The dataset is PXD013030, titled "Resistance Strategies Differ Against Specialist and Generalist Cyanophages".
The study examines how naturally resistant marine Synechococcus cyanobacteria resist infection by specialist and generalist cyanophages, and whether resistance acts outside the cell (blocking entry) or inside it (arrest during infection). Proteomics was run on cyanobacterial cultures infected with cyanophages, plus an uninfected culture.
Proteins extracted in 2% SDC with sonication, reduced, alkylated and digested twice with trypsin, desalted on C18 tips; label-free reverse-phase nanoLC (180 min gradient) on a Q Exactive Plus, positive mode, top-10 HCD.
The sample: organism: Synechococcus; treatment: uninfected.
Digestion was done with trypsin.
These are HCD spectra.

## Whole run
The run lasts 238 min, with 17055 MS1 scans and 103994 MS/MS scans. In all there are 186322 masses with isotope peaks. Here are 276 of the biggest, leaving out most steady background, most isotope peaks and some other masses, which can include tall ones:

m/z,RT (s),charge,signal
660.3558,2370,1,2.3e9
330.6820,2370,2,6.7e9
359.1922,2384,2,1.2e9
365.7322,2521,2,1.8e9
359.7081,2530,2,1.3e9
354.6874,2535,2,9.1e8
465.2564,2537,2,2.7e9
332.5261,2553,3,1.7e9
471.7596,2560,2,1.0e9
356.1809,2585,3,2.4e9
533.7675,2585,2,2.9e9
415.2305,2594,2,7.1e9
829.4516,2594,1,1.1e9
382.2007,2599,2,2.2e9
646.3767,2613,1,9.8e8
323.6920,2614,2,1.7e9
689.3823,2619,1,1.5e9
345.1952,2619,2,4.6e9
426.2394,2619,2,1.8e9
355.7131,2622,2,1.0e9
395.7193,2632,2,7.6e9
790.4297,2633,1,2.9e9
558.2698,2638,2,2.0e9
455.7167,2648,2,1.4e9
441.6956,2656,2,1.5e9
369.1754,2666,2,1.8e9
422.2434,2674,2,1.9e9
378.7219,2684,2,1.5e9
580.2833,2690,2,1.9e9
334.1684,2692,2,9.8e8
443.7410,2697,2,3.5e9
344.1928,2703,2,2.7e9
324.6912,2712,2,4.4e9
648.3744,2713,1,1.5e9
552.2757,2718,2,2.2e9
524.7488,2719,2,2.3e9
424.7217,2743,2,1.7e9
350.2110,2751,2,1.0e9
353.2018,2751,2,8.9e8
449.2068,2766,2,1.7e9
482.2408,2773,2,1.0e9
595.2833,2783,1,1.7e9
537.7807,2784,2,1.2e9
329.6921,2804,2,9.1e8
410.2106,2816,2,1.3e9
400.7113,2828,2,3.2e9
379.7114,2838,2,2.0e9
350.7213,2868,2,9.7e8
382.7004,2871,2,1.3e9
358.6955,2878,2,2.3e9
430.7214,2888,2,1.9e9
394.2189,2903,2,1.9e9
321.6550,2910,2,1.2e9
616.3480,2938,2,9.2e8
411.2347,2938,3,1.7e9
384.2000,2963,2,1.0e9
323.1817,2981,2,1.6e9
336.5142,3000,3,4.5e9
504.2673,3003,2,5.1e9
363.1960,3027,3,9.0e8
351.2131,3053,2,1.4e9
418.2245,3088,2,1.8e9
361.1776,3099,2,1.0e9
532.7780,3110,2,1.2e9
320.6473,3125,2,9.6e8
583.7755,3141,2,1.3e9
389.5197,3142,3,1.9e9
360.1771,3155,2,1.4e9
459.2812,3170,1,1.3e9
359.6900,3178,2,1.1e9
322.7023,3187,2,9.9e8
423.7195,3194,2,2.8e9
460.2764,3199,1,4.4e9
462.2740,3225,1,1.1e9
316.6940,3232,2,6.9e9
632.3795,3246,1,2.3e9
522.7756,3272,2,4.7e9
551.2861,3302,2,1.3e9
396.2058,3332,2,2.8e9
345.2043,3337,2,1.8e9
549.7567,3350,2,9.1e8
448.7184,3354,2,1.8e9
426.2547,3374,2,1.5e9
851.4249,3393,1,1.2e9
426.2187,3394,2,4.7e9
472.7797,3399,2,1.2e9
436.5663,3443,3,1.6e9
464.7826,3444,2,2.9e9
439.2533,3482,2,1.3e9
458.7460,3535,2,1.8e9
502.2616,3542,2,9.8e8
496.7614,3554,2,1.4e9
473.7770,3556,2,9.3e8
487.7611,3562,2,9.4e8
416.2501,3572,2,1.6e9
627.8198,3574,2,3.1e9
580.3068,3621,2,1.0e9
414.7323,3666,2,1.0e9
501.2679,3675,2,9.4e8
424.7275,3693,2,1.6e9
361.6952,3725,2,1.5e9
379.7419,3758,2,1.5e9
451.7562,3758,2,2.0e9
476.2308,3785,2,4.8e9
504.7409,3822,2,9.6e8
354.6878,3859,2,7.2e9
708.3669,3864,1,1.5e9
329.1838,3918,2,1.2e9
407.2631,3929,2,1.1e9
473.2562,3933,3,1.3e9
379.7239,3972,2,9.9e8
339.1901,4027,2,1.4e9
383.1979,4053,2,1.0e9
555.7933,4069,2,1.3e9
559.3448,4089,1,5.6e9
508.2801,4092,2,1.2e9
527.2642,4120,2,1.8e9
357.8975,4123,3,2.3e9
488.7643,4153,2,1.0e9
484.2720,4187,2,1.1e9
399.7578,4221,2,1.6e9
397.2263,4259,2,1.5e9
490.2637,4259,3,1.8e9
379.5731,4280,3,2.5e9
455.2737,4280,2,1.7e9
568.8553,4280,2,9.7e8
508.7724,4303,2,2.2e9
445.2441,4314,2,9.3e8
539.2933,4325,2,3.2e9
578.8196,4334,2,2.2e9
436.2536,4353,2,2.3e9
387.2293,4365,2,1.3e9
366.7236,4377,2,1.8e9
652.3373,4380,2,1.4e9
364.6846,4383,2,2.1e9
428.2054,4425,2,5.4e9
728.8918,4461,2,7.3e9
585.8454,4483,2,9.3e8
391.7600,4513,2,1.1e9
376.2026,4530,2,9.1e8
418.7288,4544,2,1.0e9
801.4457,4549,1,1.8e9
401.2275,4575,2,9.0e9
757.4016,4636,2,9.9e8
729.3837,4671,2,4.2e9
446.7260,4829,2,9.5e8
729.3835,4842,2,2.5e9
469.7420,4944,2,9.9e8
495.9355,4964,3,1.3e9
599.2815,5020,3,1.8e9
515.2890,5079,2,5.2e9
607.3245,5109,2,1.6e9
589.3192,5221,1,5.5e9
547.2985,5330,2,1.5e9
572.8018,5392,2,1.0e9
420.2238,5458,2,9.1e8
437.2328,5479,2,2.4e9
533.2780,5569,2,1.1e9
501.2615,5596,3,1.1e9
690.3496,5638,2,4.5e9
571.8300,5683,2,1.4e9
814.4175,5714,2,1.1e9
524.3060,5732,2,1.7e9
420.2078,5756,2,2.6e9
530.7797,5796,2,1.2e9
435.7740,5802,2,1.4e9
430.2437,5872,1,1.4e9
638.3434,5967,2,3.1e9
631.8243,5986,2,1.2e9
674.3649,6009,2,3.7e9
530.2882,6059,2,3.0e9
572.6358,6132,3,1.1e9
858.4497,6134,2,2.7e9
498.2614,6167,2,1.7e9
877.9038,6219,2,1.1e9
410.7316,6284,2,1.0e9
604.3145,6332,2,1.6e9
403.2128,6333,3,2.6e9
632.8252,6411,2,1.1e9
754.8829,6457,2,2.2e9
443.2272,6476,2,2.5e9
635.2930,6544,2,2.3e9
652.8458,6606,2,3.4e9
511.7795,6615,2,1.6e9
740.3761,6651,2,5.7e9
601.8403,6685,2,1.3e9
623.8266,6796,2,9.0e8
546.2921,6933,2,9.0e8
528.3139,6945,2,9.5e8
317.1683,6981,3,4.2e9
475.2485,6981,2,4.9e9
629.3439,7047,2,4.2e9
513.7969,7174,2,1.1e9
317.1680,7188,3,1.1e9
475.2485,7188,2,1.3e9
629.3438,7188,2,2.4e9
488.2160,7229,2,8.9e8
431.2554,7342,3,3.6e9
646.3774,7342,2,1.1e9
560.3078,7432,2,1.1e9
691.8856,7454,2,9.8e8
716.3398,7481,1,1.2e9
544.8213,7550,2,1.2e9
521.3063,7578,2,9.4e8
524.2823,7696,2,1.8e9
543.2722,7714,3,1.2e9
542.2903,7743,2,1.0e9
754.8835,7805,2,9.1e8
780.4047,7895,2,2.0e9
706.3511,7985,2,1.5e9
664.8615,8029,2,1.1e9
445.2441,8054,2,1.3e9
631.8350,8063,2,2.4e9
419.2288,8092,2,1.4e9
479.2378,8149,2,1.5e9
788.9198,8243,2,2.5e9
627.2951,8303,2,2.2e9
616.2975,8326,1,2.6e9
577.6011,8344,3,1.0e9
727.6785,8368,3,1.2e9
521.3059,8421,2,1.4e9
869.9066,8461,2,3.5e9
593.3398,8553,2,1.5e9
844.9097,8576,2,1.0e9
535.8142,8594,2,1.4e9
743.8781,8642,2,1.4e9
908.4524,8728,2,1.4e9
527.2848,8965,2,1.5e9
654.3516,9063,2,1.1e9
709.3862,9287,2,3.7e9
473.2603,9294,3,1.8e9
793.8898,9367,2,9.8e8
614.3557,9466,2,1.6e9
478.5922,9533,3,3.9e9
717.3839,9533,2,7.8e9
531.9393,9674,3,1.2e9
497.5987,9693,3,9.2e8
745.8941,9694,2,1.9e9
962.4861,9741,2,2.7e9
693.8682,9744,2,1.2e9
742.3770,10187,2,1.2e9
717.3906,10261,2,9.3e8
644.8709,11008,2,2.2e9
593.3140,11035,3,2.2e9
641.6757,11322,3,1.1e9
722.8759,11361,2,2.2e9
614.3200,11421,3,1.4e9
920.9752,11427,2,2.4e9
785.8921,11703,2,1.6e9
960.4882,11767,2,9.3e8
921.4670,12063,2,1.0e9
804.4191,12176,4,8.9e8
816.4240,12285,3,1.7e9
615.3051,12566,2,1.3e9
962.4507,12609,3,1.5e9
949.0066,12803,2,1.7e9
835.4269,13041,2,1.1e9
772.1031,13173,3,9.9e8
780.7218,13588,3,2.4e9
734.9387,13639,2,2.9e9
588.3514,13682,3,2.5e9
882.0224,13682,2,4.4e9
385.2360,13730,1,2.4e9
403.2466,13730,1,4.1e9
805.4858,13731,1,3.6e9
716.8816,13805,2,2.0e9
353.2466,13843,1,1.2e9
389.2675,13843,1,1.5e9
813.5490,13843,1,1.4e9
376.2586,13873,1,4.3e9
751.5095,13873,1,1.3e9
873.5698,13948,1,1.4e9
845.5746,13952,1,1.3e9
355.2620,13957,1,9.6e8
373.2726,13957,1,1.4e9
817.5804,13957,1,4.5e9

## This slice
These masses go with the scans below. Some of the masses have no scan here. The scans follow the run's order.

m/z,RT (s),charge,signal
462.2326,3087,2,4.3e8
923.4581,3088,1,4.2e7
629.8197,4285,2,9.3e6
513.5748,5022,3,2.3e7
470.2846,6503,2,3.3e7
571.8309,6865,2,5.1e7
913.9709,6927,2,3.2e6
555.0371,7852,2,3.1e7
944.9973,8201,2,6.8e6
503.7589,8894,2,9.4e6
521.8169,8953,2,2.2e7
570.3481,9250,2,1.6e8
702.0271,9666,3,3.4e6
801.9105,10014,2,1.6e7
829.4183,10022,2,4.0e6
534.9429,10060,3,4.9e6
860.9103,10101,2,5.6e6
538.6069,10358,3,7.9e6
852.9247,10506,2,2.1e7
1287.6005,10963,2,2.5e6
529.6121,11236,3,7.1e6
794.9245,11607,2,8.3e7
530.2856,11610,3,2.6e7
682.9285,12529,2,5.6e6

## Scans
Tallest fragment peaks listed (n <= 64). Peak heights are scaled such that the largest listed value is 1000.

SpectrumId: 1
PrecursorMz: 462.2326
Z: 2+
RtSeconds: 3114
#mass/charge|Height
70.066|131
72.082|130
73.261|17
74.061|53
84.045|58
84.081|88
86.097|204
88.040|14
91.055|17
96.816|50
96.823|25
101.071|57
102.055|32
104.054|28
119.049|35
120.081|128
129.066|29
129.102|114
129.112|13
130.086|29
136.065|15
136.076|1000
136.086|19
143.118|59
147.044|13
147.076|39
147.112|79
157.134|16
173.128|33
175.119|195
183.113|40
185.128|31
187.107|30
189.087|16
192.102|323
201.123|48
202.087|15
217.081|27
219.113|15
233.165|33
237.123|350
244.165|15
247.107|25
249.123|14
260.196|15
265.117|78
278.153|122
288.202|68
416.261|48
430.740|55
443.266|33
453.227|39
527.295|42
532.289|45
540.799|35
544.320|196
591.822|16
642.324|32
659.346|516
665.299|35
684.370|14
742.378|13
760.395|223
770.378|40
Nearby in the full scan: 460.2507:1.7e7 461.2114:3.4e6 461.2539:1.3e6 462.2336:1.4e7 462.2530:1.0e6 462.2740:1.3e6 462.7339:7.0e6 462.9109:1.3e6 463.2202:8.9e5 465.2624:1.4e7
Peak assignments:
mz,ion
175.119,y1 +R
288.202,y2 +L
416.261,y3 +Q
544.320,y4 +Q
659.346,y5 +D
760.395,y6 +T
265.117,b2 +YT
527.295,y4-NH3
642.324,y5-NH3
742.378,y6-H2O
247.107,b2-H2O
237.123,a2
453.227,parent-H2O++
189.087,internal TD-CO
217.081,internal TD
74.061,imm T
84.045,imm Q-NH3
86.097,imm L/I
88.040,imm D
101.071,imm Q
129.112,imm R
136.076,imm Y
Best match: YTDQQLR (confidence 99%)

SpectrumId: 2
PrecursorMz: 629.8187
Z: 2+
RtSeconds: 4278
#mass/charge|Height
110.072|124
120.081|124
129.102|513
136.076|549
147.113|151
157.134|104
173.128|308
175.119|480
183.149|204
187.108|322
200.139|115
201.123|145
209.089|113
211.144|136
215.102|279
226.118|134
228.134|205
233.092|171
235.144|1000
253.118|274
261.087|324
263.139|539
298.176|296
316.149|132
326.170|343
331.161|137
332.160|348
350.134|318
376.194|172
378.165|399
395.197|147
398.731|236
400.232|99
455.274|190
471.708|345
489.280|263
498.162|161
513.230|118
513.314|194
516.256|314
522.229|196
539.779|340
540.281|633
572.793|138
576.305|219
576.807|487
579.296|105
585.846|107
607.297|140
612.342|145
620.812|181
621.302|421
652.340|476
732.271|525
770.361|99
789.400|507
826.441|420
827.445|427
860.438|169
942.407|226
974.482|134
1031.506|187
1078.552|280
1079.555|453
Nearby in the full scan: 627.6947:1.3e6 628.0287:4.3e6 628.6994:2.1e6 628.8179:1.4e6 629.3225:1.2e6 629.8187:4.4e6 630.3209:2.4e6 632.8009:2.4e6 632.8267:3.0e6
Peak assignments:
mz,ion
175.119,y1 +R
376.194,y3 +SN
489.280,y4 +L
652.340,y5 +Y
789.400,y6 +H
395.197,y6++
860.438,y7 +A
974.482,y8 +N
1031.506,y9 +G
516.256,y9++
572.793,y10++ +L
228.134,b3 +GGL
607.297,b7
770.361,b8 +Y
200.139,a3
579.296,a7
620.812,parent-H2O++
621.302,parent-NH3++
110.072,imm H
136.076,imm Y
Best match: GGLGNAHYLSNR (confidence 99%)

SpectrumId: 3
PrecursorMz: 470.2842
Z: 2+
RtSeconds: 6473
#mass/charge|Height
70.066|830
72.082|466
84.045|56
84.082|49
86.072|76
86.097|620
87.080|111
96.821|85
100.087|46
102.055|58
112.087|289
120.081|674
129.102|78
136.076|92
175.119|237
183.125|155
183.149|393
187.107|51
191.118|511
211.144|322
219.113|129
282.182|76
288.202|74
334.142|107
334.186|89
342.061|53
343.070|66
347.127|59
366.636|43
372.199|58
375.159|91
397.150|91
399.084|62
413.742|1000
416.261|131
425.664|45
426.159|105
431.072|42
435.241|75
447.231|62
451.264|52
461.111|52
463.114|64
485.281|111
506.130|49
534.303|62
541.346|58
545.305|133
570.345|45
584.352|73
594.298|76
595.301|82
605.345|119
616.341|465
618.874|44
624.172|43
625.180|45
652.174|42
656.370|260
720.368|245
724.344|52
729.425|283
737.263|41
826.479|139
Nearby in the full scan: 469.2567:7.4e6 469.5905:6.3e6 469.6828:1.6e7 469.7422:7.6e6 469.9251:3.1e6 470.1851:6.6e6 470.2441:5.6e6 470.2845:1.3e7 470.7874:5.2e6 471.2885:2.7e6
Peak assignments:
mz,ion
175.119,y1 +R
416.261,y4 +GLA
545.305,y5 +E
616.341,y6 +A
729.425,y7 +L
826.479,y8 +P
413.742,y8++
211.144,b2 +IP
183.149,a2
282.182,internal PLA
70.066,imm P
84.045,imm E-H2O
86.097,imm L/I
102.055,imm E
112.087,imm R-NH3
Best match: IPLAEGLAR (confidence 99%)
Looks chimeric with: RSQLVVEFSNAR (3+), giving b3 372.199, y4 447.231, b4 485.281, b5 584.352, y5 594.298

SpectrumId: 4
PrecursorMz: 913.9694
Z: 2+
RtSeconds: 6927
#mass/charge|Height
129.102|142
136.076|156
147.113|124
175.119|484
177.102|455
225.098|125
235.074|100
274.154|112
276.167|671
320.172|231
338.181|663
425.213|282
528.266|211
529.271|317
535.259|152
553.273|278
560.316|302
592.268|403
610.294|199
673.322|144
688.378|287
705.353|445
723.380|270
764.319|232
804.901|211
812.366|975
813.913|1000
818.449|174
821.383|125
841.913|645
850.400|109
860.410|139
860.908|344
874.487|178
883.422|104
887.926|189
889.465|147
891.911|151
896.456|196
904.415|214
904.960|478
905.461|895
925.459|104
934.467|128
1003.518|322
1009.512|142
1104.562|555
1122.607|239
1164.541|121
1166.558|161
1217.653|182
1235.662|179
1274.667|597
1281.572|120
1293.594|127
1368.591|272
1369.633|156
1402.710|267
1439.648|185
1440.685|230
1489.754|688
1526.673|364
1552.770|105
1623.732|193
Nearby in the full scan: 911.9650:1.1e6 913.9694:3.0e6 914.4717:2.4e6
Peak assignments:
mz,ion
175.119,y1 +R
276.167,y2 +T
592.268,y5 +SND
705.353,y6 +I
889.465,y8 +AI
1003.518,y9 +N
1104.562,y10 +T
1217.653,y11 +I
1274.667,y12 +G
1402.710,y13 +Q
1489.754,y14 +S
813.913,y15++ +H
338.181,b3 +SLH
425.213,b4 +S
553.273,b5 +Q
610.294,b6 +G
723.380,b7 +I
1009.512,b10 +TNA
1235.662,b12 +II
804.901,y15-H2O++
320.172,b3-H2O
535.259,b5-H2O
904.960,parent-H2O++
905.461,parent-NH3++
225.098,internal HS
Best match: SLHSQGITNAIISNDTR (confidence 99%)

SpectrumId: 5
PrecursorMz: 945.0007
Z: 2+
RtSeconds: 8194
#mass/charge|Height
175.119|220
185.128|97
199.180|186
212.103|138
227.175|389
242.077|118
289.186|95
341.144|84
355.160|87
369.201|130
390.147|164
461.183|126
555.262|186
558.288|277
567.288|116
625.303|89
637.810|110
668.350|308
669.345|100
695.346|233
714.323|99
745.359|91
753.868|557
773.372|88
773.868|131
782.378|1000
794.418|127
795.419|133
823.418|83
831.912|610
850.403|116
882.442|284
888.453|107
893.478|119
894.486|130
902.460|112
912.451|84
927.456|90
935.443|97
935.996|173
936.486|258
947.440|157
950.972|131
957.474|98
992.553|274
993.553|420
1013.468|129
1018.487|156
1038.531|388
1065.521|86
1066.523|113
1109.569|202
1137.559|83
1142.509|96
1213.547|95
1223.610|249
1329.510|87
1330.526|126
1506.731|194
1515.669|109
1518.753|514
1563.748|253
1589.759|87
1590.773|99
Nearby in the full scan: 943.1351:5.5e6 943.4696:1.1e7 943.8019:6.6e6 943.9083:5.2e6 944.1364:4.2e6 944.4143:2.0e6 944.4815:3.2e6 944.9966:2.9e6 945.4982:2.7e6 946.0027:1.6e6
Peak assignments:
mz,ion
175.119,y1 +R
369.201,y3 +GH
555.262,y5 +GE
668.350,y6 +L
882.442,y8 +VD
1038.531,y10 +GV
1109.569,y11 +A
1223.610,y12 +N
1506.731,y15 +PGE
753.868,y15++
1563.748,y16 +G
782.378,y16++
831.912,y17++ +V
888.453,y18++ +L
227.175,b2 +IL
745.359,y15-NH3++
773.372,y16-H2O++
773.868,y16-NH3++
199.180,a2
935.996,parent-H2O++
936.486,parent-NH3++
212.103,internal GPG
341.144,internal GPGE
Best match: ILVGPGENAGVVDLGEGHR (confidence 99%)

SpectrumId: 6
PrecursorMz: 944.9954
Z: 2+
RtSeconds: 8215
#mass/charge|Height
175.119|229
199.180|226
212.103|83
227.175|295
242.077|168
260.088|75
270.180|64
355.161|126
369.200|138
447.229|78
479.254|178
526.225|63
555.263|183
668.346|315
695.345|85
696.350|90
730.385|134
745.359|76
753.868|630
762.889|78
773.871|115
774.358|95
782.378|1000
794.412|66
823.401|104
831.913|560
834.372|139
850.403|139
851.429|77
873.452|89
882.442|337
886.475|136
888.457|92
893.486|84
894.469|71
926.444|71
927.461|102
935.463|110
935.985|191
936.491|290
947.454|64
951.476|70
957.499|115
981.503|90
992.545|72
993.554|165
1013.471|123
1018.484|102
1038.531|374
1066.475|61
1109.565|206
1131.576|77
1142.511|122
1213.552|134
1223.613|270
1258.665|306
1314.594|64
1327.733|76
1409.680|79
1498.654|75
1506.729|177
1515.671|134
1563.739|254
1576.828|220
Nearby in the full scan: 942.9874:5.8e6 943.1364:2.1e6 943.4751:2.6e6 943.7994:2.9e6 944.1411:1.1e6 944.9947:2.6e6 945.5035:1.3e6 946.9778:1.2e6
The same precursor as scan 5 and at about the same time. Shared peaks include scan 5's y11, y12, y15, y15++, y16, y16++, y17++ and y18++.
Peak assignments:
mz,ion
175.119,y1 +R
369.200,y3 +GH
555.263,y5 +GE
668.346,y6 +L
882.442,y8 +VD
981.503,y9 +V
1038.531,y10 +G
1109.565,y11 +A
1223.613,y12 +N
1409.680,y14 +GE
1506.729,y15 +P
753.868,y15++
1563.739,y16 +G
782.378,y16++
831.913,y17++ +V
888.457,y18++ +L
227.175,b2 +IL
745.359,y15-NH3++
773.871,y16-NH3++
823.401,y17-NH3++
199.180,a2
935.985,parent-H2O++
936.491,parent-NH3++
212.103,internal GPG
270.180,internal LVG
526.225,internal PGENAG
Best match: ILVGPGENAGVVDLGEGHR (confidence 99%)

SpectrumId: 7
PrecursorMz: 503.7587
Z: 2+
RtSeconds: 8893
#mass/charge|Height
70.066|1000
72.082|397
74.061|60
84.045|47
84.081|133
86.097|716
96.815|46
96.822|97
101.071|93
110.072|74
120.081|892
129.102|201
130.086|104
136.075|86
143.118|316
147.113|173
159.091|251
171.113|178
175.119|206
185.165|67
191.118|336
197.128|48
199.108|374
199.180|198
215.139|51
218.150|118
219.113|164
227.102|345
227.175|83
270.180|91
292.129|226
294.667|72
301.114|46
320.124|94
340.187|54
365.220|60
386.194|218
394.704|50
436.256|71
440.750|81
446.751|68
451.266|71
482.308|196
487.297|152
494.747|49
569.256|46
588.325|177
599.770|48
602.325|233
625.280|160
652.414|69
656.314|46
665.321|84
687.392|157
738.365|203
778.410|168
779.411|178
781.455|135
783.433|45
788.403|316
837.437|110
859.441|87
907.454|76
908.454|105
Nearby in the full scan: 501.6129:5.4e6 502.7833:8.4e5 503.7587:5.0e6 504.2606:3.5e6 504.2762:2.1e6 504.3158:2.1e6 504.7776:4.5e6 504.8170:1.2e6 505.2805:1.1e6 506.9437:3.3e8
Peak assignments:
mz,ion
175.119,y1 +R
487.297,y4 +NVV
602.325,y5 +D
788.403,y6 +W
394.704,y6++
859.441,y7 +A
219.113,b2 +FA
386.194,y6-NH3++
191.118,a2
494.747,parent-H2O++
72.082,imm V
120.081,imm F
159.091,imm W
Best match: FAWDNVVR (confidence 99%)

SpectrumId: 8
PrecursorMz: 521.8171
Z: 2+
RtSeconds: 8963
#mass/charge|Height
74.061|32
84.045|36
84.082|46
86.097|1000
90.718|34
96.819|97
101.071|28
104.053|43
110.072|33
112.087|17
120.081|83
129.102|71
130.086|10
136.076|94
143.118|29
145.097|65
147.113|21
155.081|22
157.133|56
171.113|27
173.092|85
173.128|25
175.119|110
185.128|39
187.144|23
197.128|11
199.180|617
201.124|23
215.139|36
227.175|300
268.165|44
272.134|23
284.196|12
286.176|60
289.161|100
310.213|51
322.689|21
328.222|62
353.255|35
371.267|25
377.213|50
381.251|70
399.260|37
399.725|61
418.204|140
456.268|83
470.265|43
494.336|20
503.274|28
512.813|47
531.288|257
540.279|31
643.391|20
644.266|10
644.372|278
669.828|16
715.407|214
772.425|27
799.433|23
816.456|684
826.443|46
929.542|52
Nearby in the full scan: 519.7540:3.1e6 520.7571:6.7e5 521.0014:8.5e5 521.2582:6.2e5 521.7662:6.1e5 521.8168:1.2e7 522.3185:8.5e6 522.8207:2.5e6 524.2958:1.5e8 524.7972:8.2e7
Peak assignments:
mz,ion
175.119,y1 +R
289.161,y2 +N
418.204,y3 +E
531.288,y4 +L
644.372,y5 +L
322.689,y5++
715.407,y6 +A
816.456,y7 +T
929.542,y8 +L
227.175,b2 +LL
328.222,b3 +T
399.260,b4 +A
272.134,y2-NH3
799.433,y7-NH3
399.725,y7-H2O++
456.268,y8-H2O++
310.213,b3-H2O
381.251,b4-H2O
494.336,b5-H2O
199.180,a2
371.267,a4
512.813,parent-H2O++
145.097,internal TA-CO
155.081,internal TA-H2O
157.133,internal AL-CO
173.092,internal TA
185.128,internal AL
187.144,internal LT-CO
197.128,internal LT-H2O
215.139,internal LT
268.165,internal LTA-H2O
286.176,internal LTA
74.061,imm T
84.045,imm E-H2O
86.097,imm L/I
112.087,imm R-NH3
Best match: LLTALLENR (confidence 99%)

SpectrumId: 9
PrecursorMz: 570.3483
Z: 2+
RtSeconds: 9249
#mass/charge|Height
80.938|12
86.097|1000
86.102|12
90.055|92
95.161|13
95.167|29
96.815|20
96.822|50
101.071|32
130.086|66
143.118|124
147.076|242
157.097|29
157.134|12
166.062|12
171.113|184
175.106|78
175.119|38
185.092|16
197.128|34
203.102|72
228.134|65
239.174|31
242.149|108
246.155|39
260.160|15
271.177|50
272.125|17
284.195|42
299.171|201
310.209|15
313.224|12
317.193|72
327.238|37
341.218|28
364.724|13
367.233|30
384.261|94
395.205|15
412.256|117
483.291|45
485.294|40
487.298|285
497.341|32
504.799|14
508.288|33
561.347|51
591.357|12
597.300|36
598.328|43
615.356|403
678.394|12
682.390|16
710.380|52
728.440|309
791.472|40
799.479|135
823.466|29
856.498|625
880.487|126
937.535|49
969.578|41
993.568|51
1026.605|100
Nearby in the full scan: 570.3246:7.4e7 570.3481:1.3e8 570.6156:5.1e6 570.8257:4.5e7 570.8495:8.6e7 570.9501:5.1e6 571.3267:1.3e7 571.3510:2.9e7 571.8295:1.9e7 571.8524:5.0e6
Peak assignments:
mz,ion
175.119,y1 +R
246.155,y2 +A
317.193,y3 +A
487.298,y5 +GL
615.356,y6 +Q
728.440,y7 +I
364.724,y7++
799.479,y8 +A
856.498,y9 +G
969.578,y10 +I
485.294,y10++
1026.605,y11 +G
171.113,b2 +IG
284.195,b3 +I
341.218,b4 +G
412.256,b5 +A
598.328,y6-NH3
143.118,a2
313.224,a4
384.261,a5
561.347,parent-H2O++
228.134,internal GIG
242.149,internal IQ
299.171,internal IQG
86.097,imm L/I
101.071,imm Q
Best match: IGIGAIQGLAAR (confidence 99%)

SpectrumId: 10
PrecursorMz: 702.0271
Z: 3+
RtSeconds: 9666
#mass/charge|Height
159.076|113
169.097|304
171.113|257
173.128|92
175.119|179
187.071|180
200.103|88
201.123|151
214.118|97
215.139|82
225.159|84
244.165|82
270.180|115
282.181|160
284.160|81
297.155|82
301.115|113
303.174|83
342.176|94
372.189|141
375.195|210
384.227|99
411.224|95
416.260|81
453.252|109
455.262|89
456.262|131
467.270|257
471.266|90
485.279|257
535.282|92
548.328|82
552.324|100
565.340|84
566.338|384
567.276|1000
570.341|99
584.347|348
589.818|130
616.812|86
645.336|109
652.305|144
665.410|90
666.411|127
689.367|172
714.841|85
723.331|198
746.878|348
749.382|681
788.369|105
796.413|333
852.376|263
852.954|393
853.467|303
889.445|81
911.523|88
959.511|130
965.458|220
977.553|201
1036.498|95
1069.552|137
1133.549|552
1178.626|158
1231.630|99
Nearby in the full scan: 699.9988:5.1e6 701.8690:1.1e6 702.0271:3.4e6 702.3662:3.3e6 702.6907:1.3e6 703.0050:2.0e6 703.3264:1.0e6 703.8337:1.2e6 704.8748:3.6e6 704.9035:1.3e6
Peak assignments:
mz,ion
175.119,y1 +R
303.174,y2 +Q
416.260,y3 +L
666.411,y5 +HL
977.553,y8 +PVD
1178.626,y11 +GGS
589.818,y11++
689.367,y13++ +AQ
746.878,y14++ +D
796.413,y15++ +V
852.954,y16++ +L
959.511,y19++ +GGV
187.071,b2 +GE
301.115,b4 +GG
788.369,b17++
645.336,y12-NH3++
159.076,a2
214.118,internal GGV
270.180,internal GVL
284.160,internal SPV
Best match: GEGGVLVDAQGGSPVDHLLQR (confidence 90%)

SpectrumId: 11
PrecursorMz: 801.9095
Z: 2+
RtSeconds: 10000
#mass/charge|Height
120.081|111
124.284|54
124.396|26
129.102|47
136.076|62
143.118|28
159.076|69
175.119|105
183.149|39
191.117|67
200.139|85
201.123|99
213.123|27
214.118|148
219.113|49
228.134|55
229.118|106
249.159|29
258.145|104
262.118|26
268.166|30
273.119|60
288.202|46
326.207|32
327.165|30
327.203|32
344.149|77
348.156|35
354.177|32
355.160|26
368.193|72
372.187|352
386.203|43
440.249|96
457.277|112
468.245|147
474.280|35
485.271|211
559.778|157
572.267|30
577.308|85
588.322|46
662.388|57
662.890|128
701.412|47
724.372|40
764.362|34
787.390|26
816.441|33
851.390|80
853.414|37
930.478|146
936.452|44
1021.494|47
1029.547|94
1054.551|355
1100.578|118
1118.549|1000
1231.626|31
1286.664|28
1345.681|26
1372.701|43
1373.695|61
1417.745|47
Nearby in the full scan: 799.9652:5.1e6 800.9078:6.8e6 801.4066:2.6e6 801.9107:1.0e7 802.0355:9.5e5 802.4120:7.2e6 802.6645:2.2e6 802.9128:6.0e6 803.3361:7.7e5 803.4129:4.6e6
Peak assignments:
mz,ion
175.119,y1 +R
764.362,y6
851.390,y7 +S
1021.494,y9 +GL
1118.549,y10 +P
559.778,y10++
1231.626,y11 +I
1345.681,y12 +N
159.076,b2 +SA
258.145,b3 +V
372.187,b4 +N
485.271,b5 +I
787.390,y7-CH4SO
1054.551,y10-CH4SO
354.177,b4-H2O
355.160,b4-NH3
468.245,b5-NH3
457.277,a5
200.139,internal NI-CO
201.123,internal LS
214.118,internal VN
228.134,internal NI
268.166,internal IPG
327.203,internal VNI
Best match: SAVNIPGLSAEIM[+15.9949]ER (confidence 99%)
Looks chimeric with: VESGQAVNDLNWLR (2+), giving b2 229.118, y2 288.202, y3 474.280, b6 572.267, y4 588.322, y5 701.412, y7 930.478, y8 1029.547, y9 1100.578, y12 1372.701

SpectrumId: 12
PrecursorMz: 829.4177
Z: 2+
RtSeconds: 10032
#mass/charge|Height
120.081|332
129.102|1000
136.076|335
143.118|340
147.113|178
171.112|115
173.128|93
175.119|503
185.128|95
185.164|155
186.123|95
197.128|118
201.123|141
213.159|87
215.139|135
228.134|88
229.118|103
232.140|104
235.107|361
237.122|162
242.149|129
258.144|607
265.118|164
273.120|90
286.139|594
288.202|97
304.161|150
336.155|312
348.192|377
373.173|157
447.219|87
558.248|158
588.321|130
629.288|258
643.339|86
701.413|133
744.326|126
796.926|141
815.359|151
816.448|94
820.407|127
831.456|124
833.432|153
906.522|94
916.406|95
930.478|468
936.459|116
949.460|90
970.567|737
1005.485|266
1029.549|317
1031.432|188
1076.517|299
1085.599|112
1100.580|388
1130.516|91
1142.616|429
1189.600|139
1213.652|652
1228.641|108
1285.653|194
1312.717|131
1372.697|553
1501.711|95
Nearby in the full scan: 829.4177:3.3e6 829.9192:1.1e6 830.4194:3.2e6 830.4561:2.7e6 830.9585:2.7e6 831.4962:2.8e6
Peak assignments:
mz,ion
175.119,y1 +R
288.202,y2 +L
588.321,y4 +NW
701.413,y5 +L
816.448,y6 +D
930.478,y7 +N
1029.549,y8 +V
1100.580,y9 +A
1228.641,y10 +Q
1285.653,y11 +G
643.339,y11++
1372.697,y12 +S
1501.711,y13 +E
286.139,b2 +[+57.0215]-VE
373.173,b3 +S
558.248,b5 +GQ
629.288,b6 +A
129.102,a1
258.144,a2
820.407,parent-H2O++
143.118,internal AV-CO
171.112,internal AV
201.123,internal DL-CO
228.134,internal LN
229.118,internal DL
273.120,internal SGQ
Best match: [+57.0215]-VESGQAVNDLNWLR (confidence 70%); alternatively VE[+57.0215]SGQAVNDLNWLR (confidence 20%); alternatively none of these (confidence 10%)
The doubt is over which residue is modified.

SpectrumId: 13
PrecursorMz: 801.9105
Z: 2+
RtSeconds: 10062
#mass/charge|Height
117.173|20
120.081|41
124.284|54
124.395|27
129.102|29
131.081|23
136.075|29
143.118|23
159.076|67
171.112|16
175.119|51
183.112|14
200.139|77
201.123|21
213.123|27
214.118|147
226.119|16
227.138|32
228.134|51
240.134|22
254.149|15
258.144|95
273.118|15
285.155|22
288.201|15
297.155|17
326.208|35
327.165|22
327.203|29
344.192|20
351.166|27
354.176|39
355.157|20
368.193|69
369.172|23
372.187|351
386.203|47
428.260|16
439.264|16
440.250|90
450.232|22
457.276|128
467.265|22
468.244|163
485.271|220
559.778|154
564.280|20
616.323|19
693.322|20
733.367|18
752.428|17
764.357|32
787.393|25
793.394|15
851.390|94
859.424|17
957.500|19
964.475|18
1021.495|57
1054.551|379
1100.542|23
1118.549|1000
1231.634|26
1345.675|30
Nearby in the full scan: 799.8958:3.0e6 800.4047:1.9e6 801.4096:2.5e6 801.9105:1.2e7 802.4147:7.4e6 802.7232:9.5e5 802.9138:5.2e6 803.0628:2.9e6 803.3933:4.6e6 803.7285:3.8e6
Same precursor as scan 11. The peaks in common include scan 11's y1, y6, y7, y9, y10, y10++, y11 and y12.
Peak assignments:
mz,ion
175.119,y1 +R
564.280,y4 +IM[+15.9949]E
693.322,y5 +E
764.357,y6 +A
851.390,y7 +S
964.475,y8 +L
1021.495,y9 +G
1118.549,y10 +P
559.778,y10++
1231.634,y11 +I
616.323,y11++
1345.675,y12 +N
159.076,b2 +SA
258.144,b3 +V
372.187,b4 +N
485.271,b5 +I
752.428,b8 +PGL
787.393,y7-CH4SO
957.500,y9-CH4SO
1054.551,y10-CH4SO
1100.542,y10-H2O
240.134,b3-H2O
354.176,b4-H2O
355.157,b4-NH3
467.265,b5-H2O
468.244,b5-NH3
131.081,a2
344.192,a4
457.276,a5
793.394,parent-NH3++
143.118,internal AV-CO
171.112,internal AV
183.112,internal LS-H2O
200.139,internal NI-CO
201.123,internal LS
214.118,internal VN
228.134,internal NI
285.155,internal AVN
327.203,internal VNI
Best match: SAVNIPGLSAEIM[+15.9949]ER (confidence 99%)

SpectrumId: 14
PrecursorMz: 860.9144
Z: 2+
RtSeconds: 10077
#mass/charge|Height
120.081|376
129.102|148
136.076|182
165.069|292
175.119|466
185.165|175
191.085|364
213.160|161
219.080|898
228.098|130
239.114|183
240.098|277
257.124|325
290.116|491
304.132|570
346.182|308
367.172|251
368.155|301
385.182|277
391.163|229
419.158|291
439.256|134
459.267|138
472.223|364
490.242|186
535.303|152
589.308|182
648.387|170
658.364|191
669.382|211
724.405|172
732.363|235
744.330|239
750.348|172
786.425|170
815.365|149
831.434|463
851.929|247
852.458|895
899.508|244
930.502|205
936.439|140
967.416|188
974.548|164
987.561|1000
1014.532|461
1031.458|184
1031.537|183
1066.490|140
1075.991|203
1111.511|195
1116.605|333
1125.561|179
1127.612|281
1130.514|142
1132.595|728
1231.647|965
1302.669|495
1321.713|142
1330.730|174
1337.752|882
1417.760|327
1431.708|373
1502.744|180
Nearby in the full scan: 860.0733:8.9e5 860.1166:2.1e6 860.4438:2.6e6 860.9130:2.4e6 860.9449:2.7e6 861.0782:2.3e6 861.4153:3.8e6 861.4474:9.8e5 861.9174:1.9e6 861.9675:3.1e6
Peak assignments:
mz,ion
175.119,y1 +R
535.303,y4 +NFV
648.387,y5 +L
987.561,y8 +PLE
1116.605,y9 +E
1302.669,y11 +AD
1431.708,y12 +E
1502.744,y13 +A
219.080,b2 +M[+15.9949]A
290.116,b3 +A
419.158,b4 +E
191.085,a2
391.163,a4
120.081,imm F
Best match: M[+15.9949]AAEADEPLELNFVR (confidence 99%)

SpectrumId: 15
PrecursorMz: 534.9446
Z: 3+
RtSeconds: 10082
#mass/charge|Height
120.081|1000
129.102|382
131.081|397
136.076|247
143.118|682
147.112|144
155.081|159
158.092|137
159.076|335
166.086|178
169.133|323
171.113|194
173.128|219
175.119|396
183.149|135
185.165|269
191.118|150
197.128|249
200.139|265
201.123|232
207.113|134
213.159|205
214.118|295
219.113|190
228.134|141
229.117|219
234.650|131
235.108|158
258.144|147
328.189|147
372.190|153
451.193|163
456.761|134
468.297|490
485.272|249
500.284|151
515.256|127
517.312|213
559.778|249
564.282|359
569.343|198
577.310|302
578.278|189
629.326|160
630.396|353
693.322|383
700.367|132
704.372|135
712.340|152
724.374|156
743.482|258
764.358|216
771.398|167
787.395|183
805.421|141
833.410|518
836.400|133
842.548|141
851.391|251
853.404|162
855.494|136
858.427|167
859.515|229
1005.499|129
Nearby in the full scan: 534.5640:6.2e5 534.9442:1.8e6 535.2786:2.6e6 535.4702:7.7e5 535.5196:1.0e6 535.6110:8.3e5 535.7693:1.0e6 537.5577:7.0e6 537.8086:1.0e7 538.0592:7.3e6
The same neutral mass as scan 13, at another charge and at about the same time. Shared peaks include that scan's b4, b5, y1, y4, y5, y6, y7 and y10++.
Peak assignments:
mz,ion
175.119,y1 +R
451.193,y3 +M[+15.9949]E
564.282,y4 +I
693.322,y5 +E
764.358,y6 +A
851.391,y7 +S
559.778,y10++ +PGL
159.076,b2 +SA
258.144,b3 +V
372.190,b4 +N
485.272,b5 +I
158.092,y1-NH3
500.284,y4-CH4SO
629.326,y5-CH4SO
787.395,y7-CH4SO
131.081,a2
Best match: SAVNIPGLSAEIM[+15.9949]ER (confidence 99%)

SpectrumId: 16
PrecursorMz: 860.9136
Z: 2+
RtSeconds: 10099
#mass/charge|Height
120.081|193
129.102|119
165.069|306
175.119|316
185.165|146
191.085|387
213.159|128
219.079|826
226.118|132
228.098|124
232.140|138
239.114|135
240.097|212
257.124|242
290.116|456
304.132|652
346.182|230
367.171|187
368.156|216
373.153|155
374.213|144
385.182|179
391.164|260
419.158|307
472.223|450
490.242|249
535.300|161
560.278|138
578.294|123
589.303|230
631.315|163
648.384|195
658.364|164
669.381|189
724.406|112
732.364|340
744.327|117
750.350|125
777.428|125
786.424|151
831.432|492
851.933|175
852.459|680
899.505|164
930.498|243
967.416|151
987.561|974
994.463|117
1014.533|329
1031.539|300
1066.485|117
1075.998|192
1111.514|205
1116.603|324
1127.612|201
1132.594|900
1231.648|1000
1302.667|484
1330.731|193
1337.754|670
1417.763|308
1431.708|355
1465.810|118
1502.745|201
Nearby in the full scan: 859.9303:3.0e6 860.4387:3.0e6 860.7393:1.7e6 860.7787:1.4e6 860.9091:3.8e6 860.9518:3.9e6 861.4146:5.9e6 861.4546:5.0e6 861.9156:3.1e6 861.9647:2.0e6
Same precursor as scan 14 and at about the same time. Recurring here: that scan's y1, y4, y5, y8, y9, y11, y12 and y13.
Peak assignments:
mz,ion
175.119,y1 +R
535.300,y4 +NFV
648.384,y5 +L
777.428,y6 +E
987.561,y8 +PL
1116.603,y9 +E
1302.667,y11 +AD
1431.708,y12 +E
1502.745,y13 +A
219.079,b2 +M[+15.9949]A
290.116,b3 +A
419.158,b4 +E
226.118,b3-CH4SO
191.085,a2
391.164,a4
120.081,imm F
Best match: M[+15.9949]AAEADEPLELNFVR (confidence 99%)

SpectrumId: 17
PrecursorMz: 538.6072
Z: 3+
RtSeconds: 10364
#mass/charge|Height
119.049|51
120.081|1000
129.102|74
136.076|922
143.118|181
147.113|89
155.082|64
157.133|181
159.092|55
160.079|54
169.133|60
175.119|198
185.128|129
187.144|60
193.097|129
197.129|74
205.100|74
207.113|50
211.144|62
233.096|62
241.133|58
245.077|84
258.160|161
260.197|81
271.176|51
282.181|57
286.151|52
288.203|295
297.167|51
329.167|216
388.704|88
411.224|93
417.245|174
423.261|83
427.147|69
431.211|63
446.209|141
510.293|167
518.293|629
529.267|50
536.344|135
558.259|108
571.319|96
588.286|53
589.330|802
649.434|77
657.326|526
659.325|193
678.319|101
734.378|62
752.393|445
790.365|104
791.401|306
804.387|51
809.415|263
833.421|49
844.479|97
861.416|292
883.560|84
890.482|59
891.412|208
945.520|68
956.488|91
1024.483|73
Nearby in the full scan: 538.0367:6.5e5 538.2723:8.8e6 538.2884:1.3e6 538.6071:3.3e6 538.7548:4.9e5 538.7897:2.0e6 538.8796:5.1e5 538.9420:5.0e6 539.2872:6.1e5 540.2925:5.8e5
Peak assignments: no assignments
Best match: none found

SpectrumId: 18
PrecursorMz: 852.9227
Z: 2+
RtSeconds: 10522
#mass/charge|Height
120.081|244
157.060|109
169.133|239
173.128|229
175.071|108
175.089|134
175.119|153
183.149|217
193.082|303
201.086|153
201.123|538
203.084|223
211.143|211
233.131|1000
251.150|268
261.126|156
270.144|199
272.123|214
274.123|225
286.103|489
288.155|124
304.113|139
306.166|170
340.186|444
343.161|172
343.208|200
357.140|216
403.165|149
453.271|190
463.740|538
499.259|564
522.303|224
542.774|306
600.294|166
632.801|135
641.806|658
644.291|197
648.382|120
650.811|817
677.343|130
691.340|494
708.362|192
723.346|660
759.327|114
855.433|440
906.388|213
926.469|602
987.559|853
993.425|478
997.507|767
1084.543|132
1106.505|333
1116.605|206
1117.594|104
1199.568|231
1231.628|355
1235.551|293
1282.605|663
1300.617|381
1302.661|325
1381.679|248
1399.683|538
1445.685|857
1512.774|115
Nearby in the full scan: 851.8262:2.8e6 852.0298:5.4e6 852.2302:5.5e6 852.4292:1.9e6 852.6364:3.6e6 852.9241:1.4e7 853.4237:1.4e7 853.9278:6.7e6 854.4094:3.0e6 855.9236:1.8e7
Against scan 16, the neutral mass is about 15.98 Da lighter. Recurring here: that scan's y1, y5, y8, y9 and y11.
Peak assignments:
mz,ion
175.119,y1 +R
648.382,y5
987.559,y8 +PLE
1116.605,y9 +E
1231.628,y10 +D
1302.661,y11 +A
203.084,b2 +MA
274.123,b3 +A
403.165,b4 +E
175.089,a2
120.081,imm F
Best match: MAAEADEPLELNFVR (confidence 90%)

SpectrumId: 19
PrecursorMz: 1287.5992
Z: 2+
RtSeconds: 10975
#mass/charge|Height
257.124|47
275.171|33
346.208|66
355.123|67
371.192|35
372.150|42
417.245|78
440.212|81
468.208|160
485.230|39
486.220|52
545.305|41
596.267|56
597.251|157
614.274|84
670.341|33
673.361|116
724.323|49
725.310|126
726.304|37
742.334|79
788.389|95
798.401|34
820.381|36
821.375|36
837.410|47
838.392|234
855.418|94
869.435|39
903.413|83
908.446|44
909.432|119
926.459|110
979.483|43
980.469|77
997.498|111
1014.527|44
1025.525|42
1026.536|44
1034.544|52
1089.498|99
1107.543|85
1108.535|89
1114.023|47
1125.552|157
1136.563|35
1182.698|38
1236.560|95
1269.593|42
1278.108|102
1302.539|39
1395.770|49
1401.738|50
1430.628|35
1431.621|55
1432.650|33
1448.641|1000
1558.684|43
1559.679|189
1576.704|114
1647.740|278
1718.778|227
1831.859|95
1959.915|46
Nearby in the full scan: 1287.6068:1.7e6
Peak assignments:
mz,ion
275.171,y2 +QK
346.208,y3 +A
417.245,y4 +A
545.305,y5 +Q
673.361,y6 +Q
788.389,y7 +D
903.413,y8 +D
1089.498,y9 +W
1236.560,y10 +F
1448.641,y12 +PD
1576.704,y13 +Q
1647.740,y14 +A
1718.778,y15 +A
1831.859,y16 +L
1959.915,y17 +Q
980.469,y17++
257.124,b2 +QQ
372.150,b3 +D
485.230,b4 +L
614.274,b5 +E
742.334,b6 +Q
855.418,b7 +L
926.459,b8 +A
997.498,b9 +A
1125.552,b10 +Q
1430.628,y12-H2O
1431.621,y12-NH3
1558.684,y13-H2O
1559.679,y13-NH3
355.123,b3-NH3
468.208,b4-NH3
596.267,b5-H2O
597.251,b5-NH3
724.323,b6-H2O
725.310,b6-NH3
837.410,b7-H2O
838.392,b7-NH3
908.446,b8-H2O
909.432,b8-NH3
979.483,b9-H2O
1107.543,b10-H2O
1108.535,b10-NH3
371.192,internal LEQ
486.220,internal QDLE
Best match: QQDLEQLAAQPDFWDDQQAAQK at M+1 (confidence 99%)

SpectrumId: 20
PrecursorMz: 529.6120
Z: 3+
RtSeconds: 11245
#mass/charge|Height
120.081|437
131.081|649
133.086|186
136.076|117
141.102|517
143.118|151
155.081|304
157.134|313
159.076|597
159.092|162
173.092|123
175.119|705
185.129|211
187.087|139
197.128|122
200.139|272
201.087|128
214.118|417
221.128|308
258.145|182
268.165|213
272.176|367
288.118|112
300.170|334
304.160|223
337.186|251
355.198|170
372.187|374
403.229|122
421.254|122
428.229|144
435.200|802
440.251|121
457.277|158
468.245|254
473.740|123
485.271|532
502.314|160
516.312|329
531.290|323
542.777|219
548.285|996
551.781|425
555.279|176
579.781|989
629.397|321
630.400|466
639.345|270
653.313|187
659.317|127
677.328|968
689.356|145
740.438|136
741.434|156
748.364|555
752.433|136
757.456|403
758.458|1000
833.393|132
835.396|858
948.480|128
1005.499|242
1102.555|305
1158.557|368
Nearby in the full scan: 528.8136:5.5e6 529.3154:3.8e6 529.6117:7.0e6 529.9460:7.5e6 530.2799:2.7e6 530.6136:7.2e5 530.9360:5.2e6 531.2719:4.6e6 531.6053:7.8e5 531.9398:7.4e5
Against scan 11, the neutral mass is about 15.99 Da lighter. Recurring here: that scan's b2, b3, b4, b5 and y1. Moved by the same mass, divided by the ion's charge: that scan's y6 to 748.364, y7 to 835.396, y9 to 1005.499, y10 to 1102.555, y10++ to 551.781.
Peak assignments:
mz,ion
175.119,y1 +R
304.160,y2 +E
435.200,y3 +M
548.285,y4 +I
677.328,y5 +E
748.364,y6 +A
835.396,y7 +S
948.480,y8 +L
1005.499,y9 +G
1102.555,y10 +P
551.781,y10++
159.076,b2 +SA
258.145,b3 +V
372.187,b4 +N
485.271,b5 +I
639.345,b7 +PG
752.433,b8 +L
659.317,y5-H2O
542.777,y10-H2O++
468.245,b5-NH3
131.081,a2
457.277,a5
155.081,internal PG
173.092,internal AE-CO
201.087,internal AE
214.118,internal VN
268.165,internal IPG
288.118,internal SAE
355.198,internal PGLS
555.279,internal PGLSAE
Best match: SAVNIPGLSAEIMER (confidence 99%)
Looks chimeric with: LWQILLDR (2+), giving b2 300.170, y3 403.229, b3 428.229, y4 516.312, y5 629.397, y6 757.456

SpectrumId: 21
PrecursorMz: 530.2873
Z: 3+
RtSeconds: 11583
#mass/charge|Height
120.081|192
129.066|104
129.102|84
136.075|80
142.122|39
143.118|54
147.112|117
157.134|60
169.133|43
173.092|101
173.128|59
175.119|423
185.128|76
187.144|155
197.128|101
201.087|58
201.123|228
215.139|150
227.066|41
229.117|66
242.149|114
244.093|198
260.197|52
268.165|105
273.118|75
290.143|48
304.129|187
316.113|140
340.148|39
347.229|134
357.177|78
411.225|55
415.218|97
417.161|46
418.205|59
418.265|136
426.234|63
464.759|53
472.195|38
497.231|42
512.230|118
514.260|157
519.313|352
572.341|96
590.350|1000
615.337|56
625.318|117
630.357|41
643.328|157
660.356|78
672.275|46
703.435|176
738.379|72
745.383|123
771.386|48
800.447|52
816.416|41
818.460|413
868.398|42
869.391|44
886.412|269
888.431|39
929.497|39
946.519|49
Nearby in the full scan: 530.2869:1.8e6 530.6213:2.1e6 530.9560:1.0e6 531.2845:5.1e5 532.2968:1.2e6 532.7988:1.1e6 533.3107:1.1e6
Peak assignments:
mz,ion
147.112,y1 +K
260.197,y2 +L
347.229,y3 +S
418.265,y4 +A
519.313,y5 +T
590.350,y6 +A
703.435,y7 +I
818.460,y8 +D
946.519,y9 +Q
738.379,y14++
215.139,b2 +LT
415.218,b4 +AE
643.328,b6 +DL
771.386,b7 +Q
886.412,b8 +D
129.102,y1-H2O
201.123,y4-NH3++
572.341,y6-H2O
800.447,y8-H2O
929.497,y9-NH3
464.759,y9-H2O++
197.128,b2-H2O
268.165,b3-H2O
512.230,b5-H2O
625.318,b6-H2O
868.398,b8-H2O
869.391,b8-NH3
187.144,a2
615.337,a6
157.134,internal IA-CO
173.092,internal TA
185.128,internal IA
201.087,internal AE
229.117,internal DL
242.149,internal LQ
244.093,internal QD
316.113,internal AED
357.177,internal DLQ
417.161,internal TAED
Best match: LTAEDLQDIATASLK (confidence 99%)

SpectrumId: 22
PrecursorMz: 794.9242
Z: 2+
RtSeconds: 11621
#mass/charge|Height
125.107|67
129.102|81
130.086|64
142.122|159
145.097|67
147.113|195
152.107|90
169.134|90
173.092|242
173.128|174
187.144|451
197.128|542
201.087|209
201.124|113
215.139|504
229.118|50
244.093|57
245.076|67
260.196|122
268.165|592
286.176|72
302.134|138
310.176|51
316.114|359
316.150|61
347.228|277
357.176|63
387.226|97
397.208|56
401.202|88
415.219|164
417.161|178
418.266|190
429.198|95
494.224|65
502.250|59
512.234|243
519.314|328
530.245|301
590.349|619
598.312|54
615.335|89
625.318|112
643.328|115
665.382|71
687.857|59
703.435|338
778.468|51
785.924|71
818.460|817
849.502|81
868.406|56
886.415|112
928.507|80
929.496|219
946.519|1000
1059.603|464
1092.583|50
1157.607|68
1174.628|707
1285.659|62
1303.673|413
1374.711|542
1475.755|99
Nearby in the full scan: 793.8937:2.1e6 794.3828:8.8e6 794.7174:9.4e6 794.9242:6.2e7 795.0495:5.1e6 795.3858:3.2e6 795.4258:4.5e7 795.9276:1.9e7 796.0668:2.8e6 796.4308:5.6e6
Same neutral mass as scan 21, at another charge. Shared peaks include scan 21's y2, y3, y4, y5, y6, y7, y8 and y9.
Peak assignments:
mz,ion
147.113,y1 +K
260.196,y2 +L
347.228,y3 +S
418.266,y4 +A
519.314,y5 +T
590.349,y6 +A
703.435,y7 +I
818.460,y8 +D
946.519,y9 +Q
1059.603,y10 +L
1174.628,y11 +D
1303.673,y12 +E
1374.711,y13 +A
687.857,y13++
1475.755,y14 +T
215.139,b2 +LT
286.176,b3 +A
415.219,b4 +E
530.245,b5 +D
643.328,b6 +L
886.415,b8 +QD
129.102,y1-H2O
130.086,y1-NH3
928.507,y9-H2O
929.496,y9-NH3
1157.607,y11-NH3
1285.659,y12-H2O
197.128,b2-H2O
268.165,b3-H2O
397.208,b4-H2O
512.234,b5-H2O
625.318,b6-H2O
868.406,b8-H2O
187.144,a2
387.226,a4
502.250,a5
615.335,a6
785.924,parent-H2O++
145.097,internal TA-CO
173.092,internal TA
201.087,internal AE
229.118,internal DL
244.093,internal QD
245.076,internal ED
302.134,internal TAE
316.114,internal AED
357.176,internal DLQ
401.202,internal DIAT
417.161,internal TAED
429.198,internal AEDL
Best match: LTAEDLQDIATASLK (confidence 99%)
Looks chimeric with: SIDAANDEGISSEDQALLELYK (3+), giving b2 201.124, y2 310.176, b3 316.150, y5 665.382, y6 778.468, y7 849.502

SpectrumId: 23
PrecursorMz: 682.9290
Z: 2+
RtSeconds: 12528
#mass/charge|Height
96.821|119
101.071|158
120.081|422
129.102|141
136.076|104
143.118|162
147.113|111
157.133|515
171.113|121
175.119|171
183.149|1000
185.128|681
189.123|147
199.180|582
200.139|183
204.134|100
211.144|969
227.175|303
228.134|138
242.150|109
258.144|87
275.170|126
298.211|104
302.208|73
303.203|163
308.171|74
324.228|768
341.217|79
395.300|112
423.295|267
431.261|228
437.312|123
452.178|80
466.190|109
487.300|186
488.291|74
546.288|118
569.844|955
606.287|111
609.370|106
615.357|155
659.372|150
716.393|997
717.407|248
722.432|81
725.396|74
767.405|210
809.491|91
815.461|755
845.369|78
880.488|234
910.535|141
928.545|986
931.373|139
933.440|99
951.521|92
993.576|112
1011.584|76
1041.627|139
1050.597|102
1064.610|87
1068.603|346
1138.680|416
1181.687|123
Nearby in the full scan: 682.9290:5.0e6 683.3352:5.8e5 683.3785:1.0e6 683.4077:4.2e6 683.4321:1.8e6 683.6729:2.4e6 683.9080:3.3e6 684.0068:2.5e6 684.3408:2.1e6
Peak assignments:
mz,ion
147.113,y1 +K
275.170,y2 +Q
431.261,y4 +GV
546.288,y5 +D
659.372,y6 +L
716.393,y7 +G
815.461,y8 +V
928.545,y9 +L
1041.627,y10 +I
1138.680,y11 +P
569.844,y11++
227.175,b2 +LL
324.228,b3 +P
437.312,b4 +I
129.102,y1-H2O
258.144,y2-NH3
910.535,y9-H2O
199.180,a2
143.118,internal GL-CO
171.113,internal GL
183.149,internal LP-CO
200.139,internal VQ-CO
211.144,internal LP
228.134,internal VQ
423.295,internal PILV
101.071,imm Q
Best match: LLPILVGLDGVQK (confidence 99%)

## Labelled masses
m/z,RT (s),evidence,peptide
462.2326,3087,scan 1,YTDQQLR
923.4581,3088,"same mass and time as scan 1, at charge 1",YTDQQLR
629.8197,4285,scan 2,GGLGNAHYLSNR
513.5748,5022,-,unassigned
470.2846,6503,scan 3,IPLAEGLAR
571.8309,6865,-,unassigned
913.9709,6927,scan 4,SLHSQGITNAIISNDTR
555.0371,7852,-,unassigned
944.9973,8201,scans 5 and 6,ILVGPGENAGVVDLGEGHR
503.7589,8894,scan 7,FAWDNVVR
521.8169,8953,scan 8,LLTALLENR
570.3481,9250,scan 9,IGIGAIQGLAAR
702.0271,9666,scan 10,GEGGVLVDAQGGSPVDHLLQR
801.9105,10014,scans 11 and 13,SAVNIPGLSAEIM[+15.9949]ER
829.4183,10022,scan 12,[+57.0215]-VESGQAVNDLNWLR (site uncertain)
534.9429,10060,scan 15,SAVNIPGLSAEIM[+15.9949]ER
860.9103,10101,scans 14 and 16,M[+15.9949]AAEADEPLELNFVR
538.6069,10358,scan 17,unassigned
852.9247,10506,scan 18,MAAEADEPLELNFVR
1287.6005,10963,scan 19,QQDLEQLAAQPDFWDDQQAAQK at M+1
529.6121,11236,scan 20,SAVNIPGLSAEIMER
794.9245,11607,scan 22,LTAEDLQDIATASLK
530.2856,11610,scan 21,LTAEDLQDIATASLK
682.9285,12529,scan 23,LLPILVGLDGVQK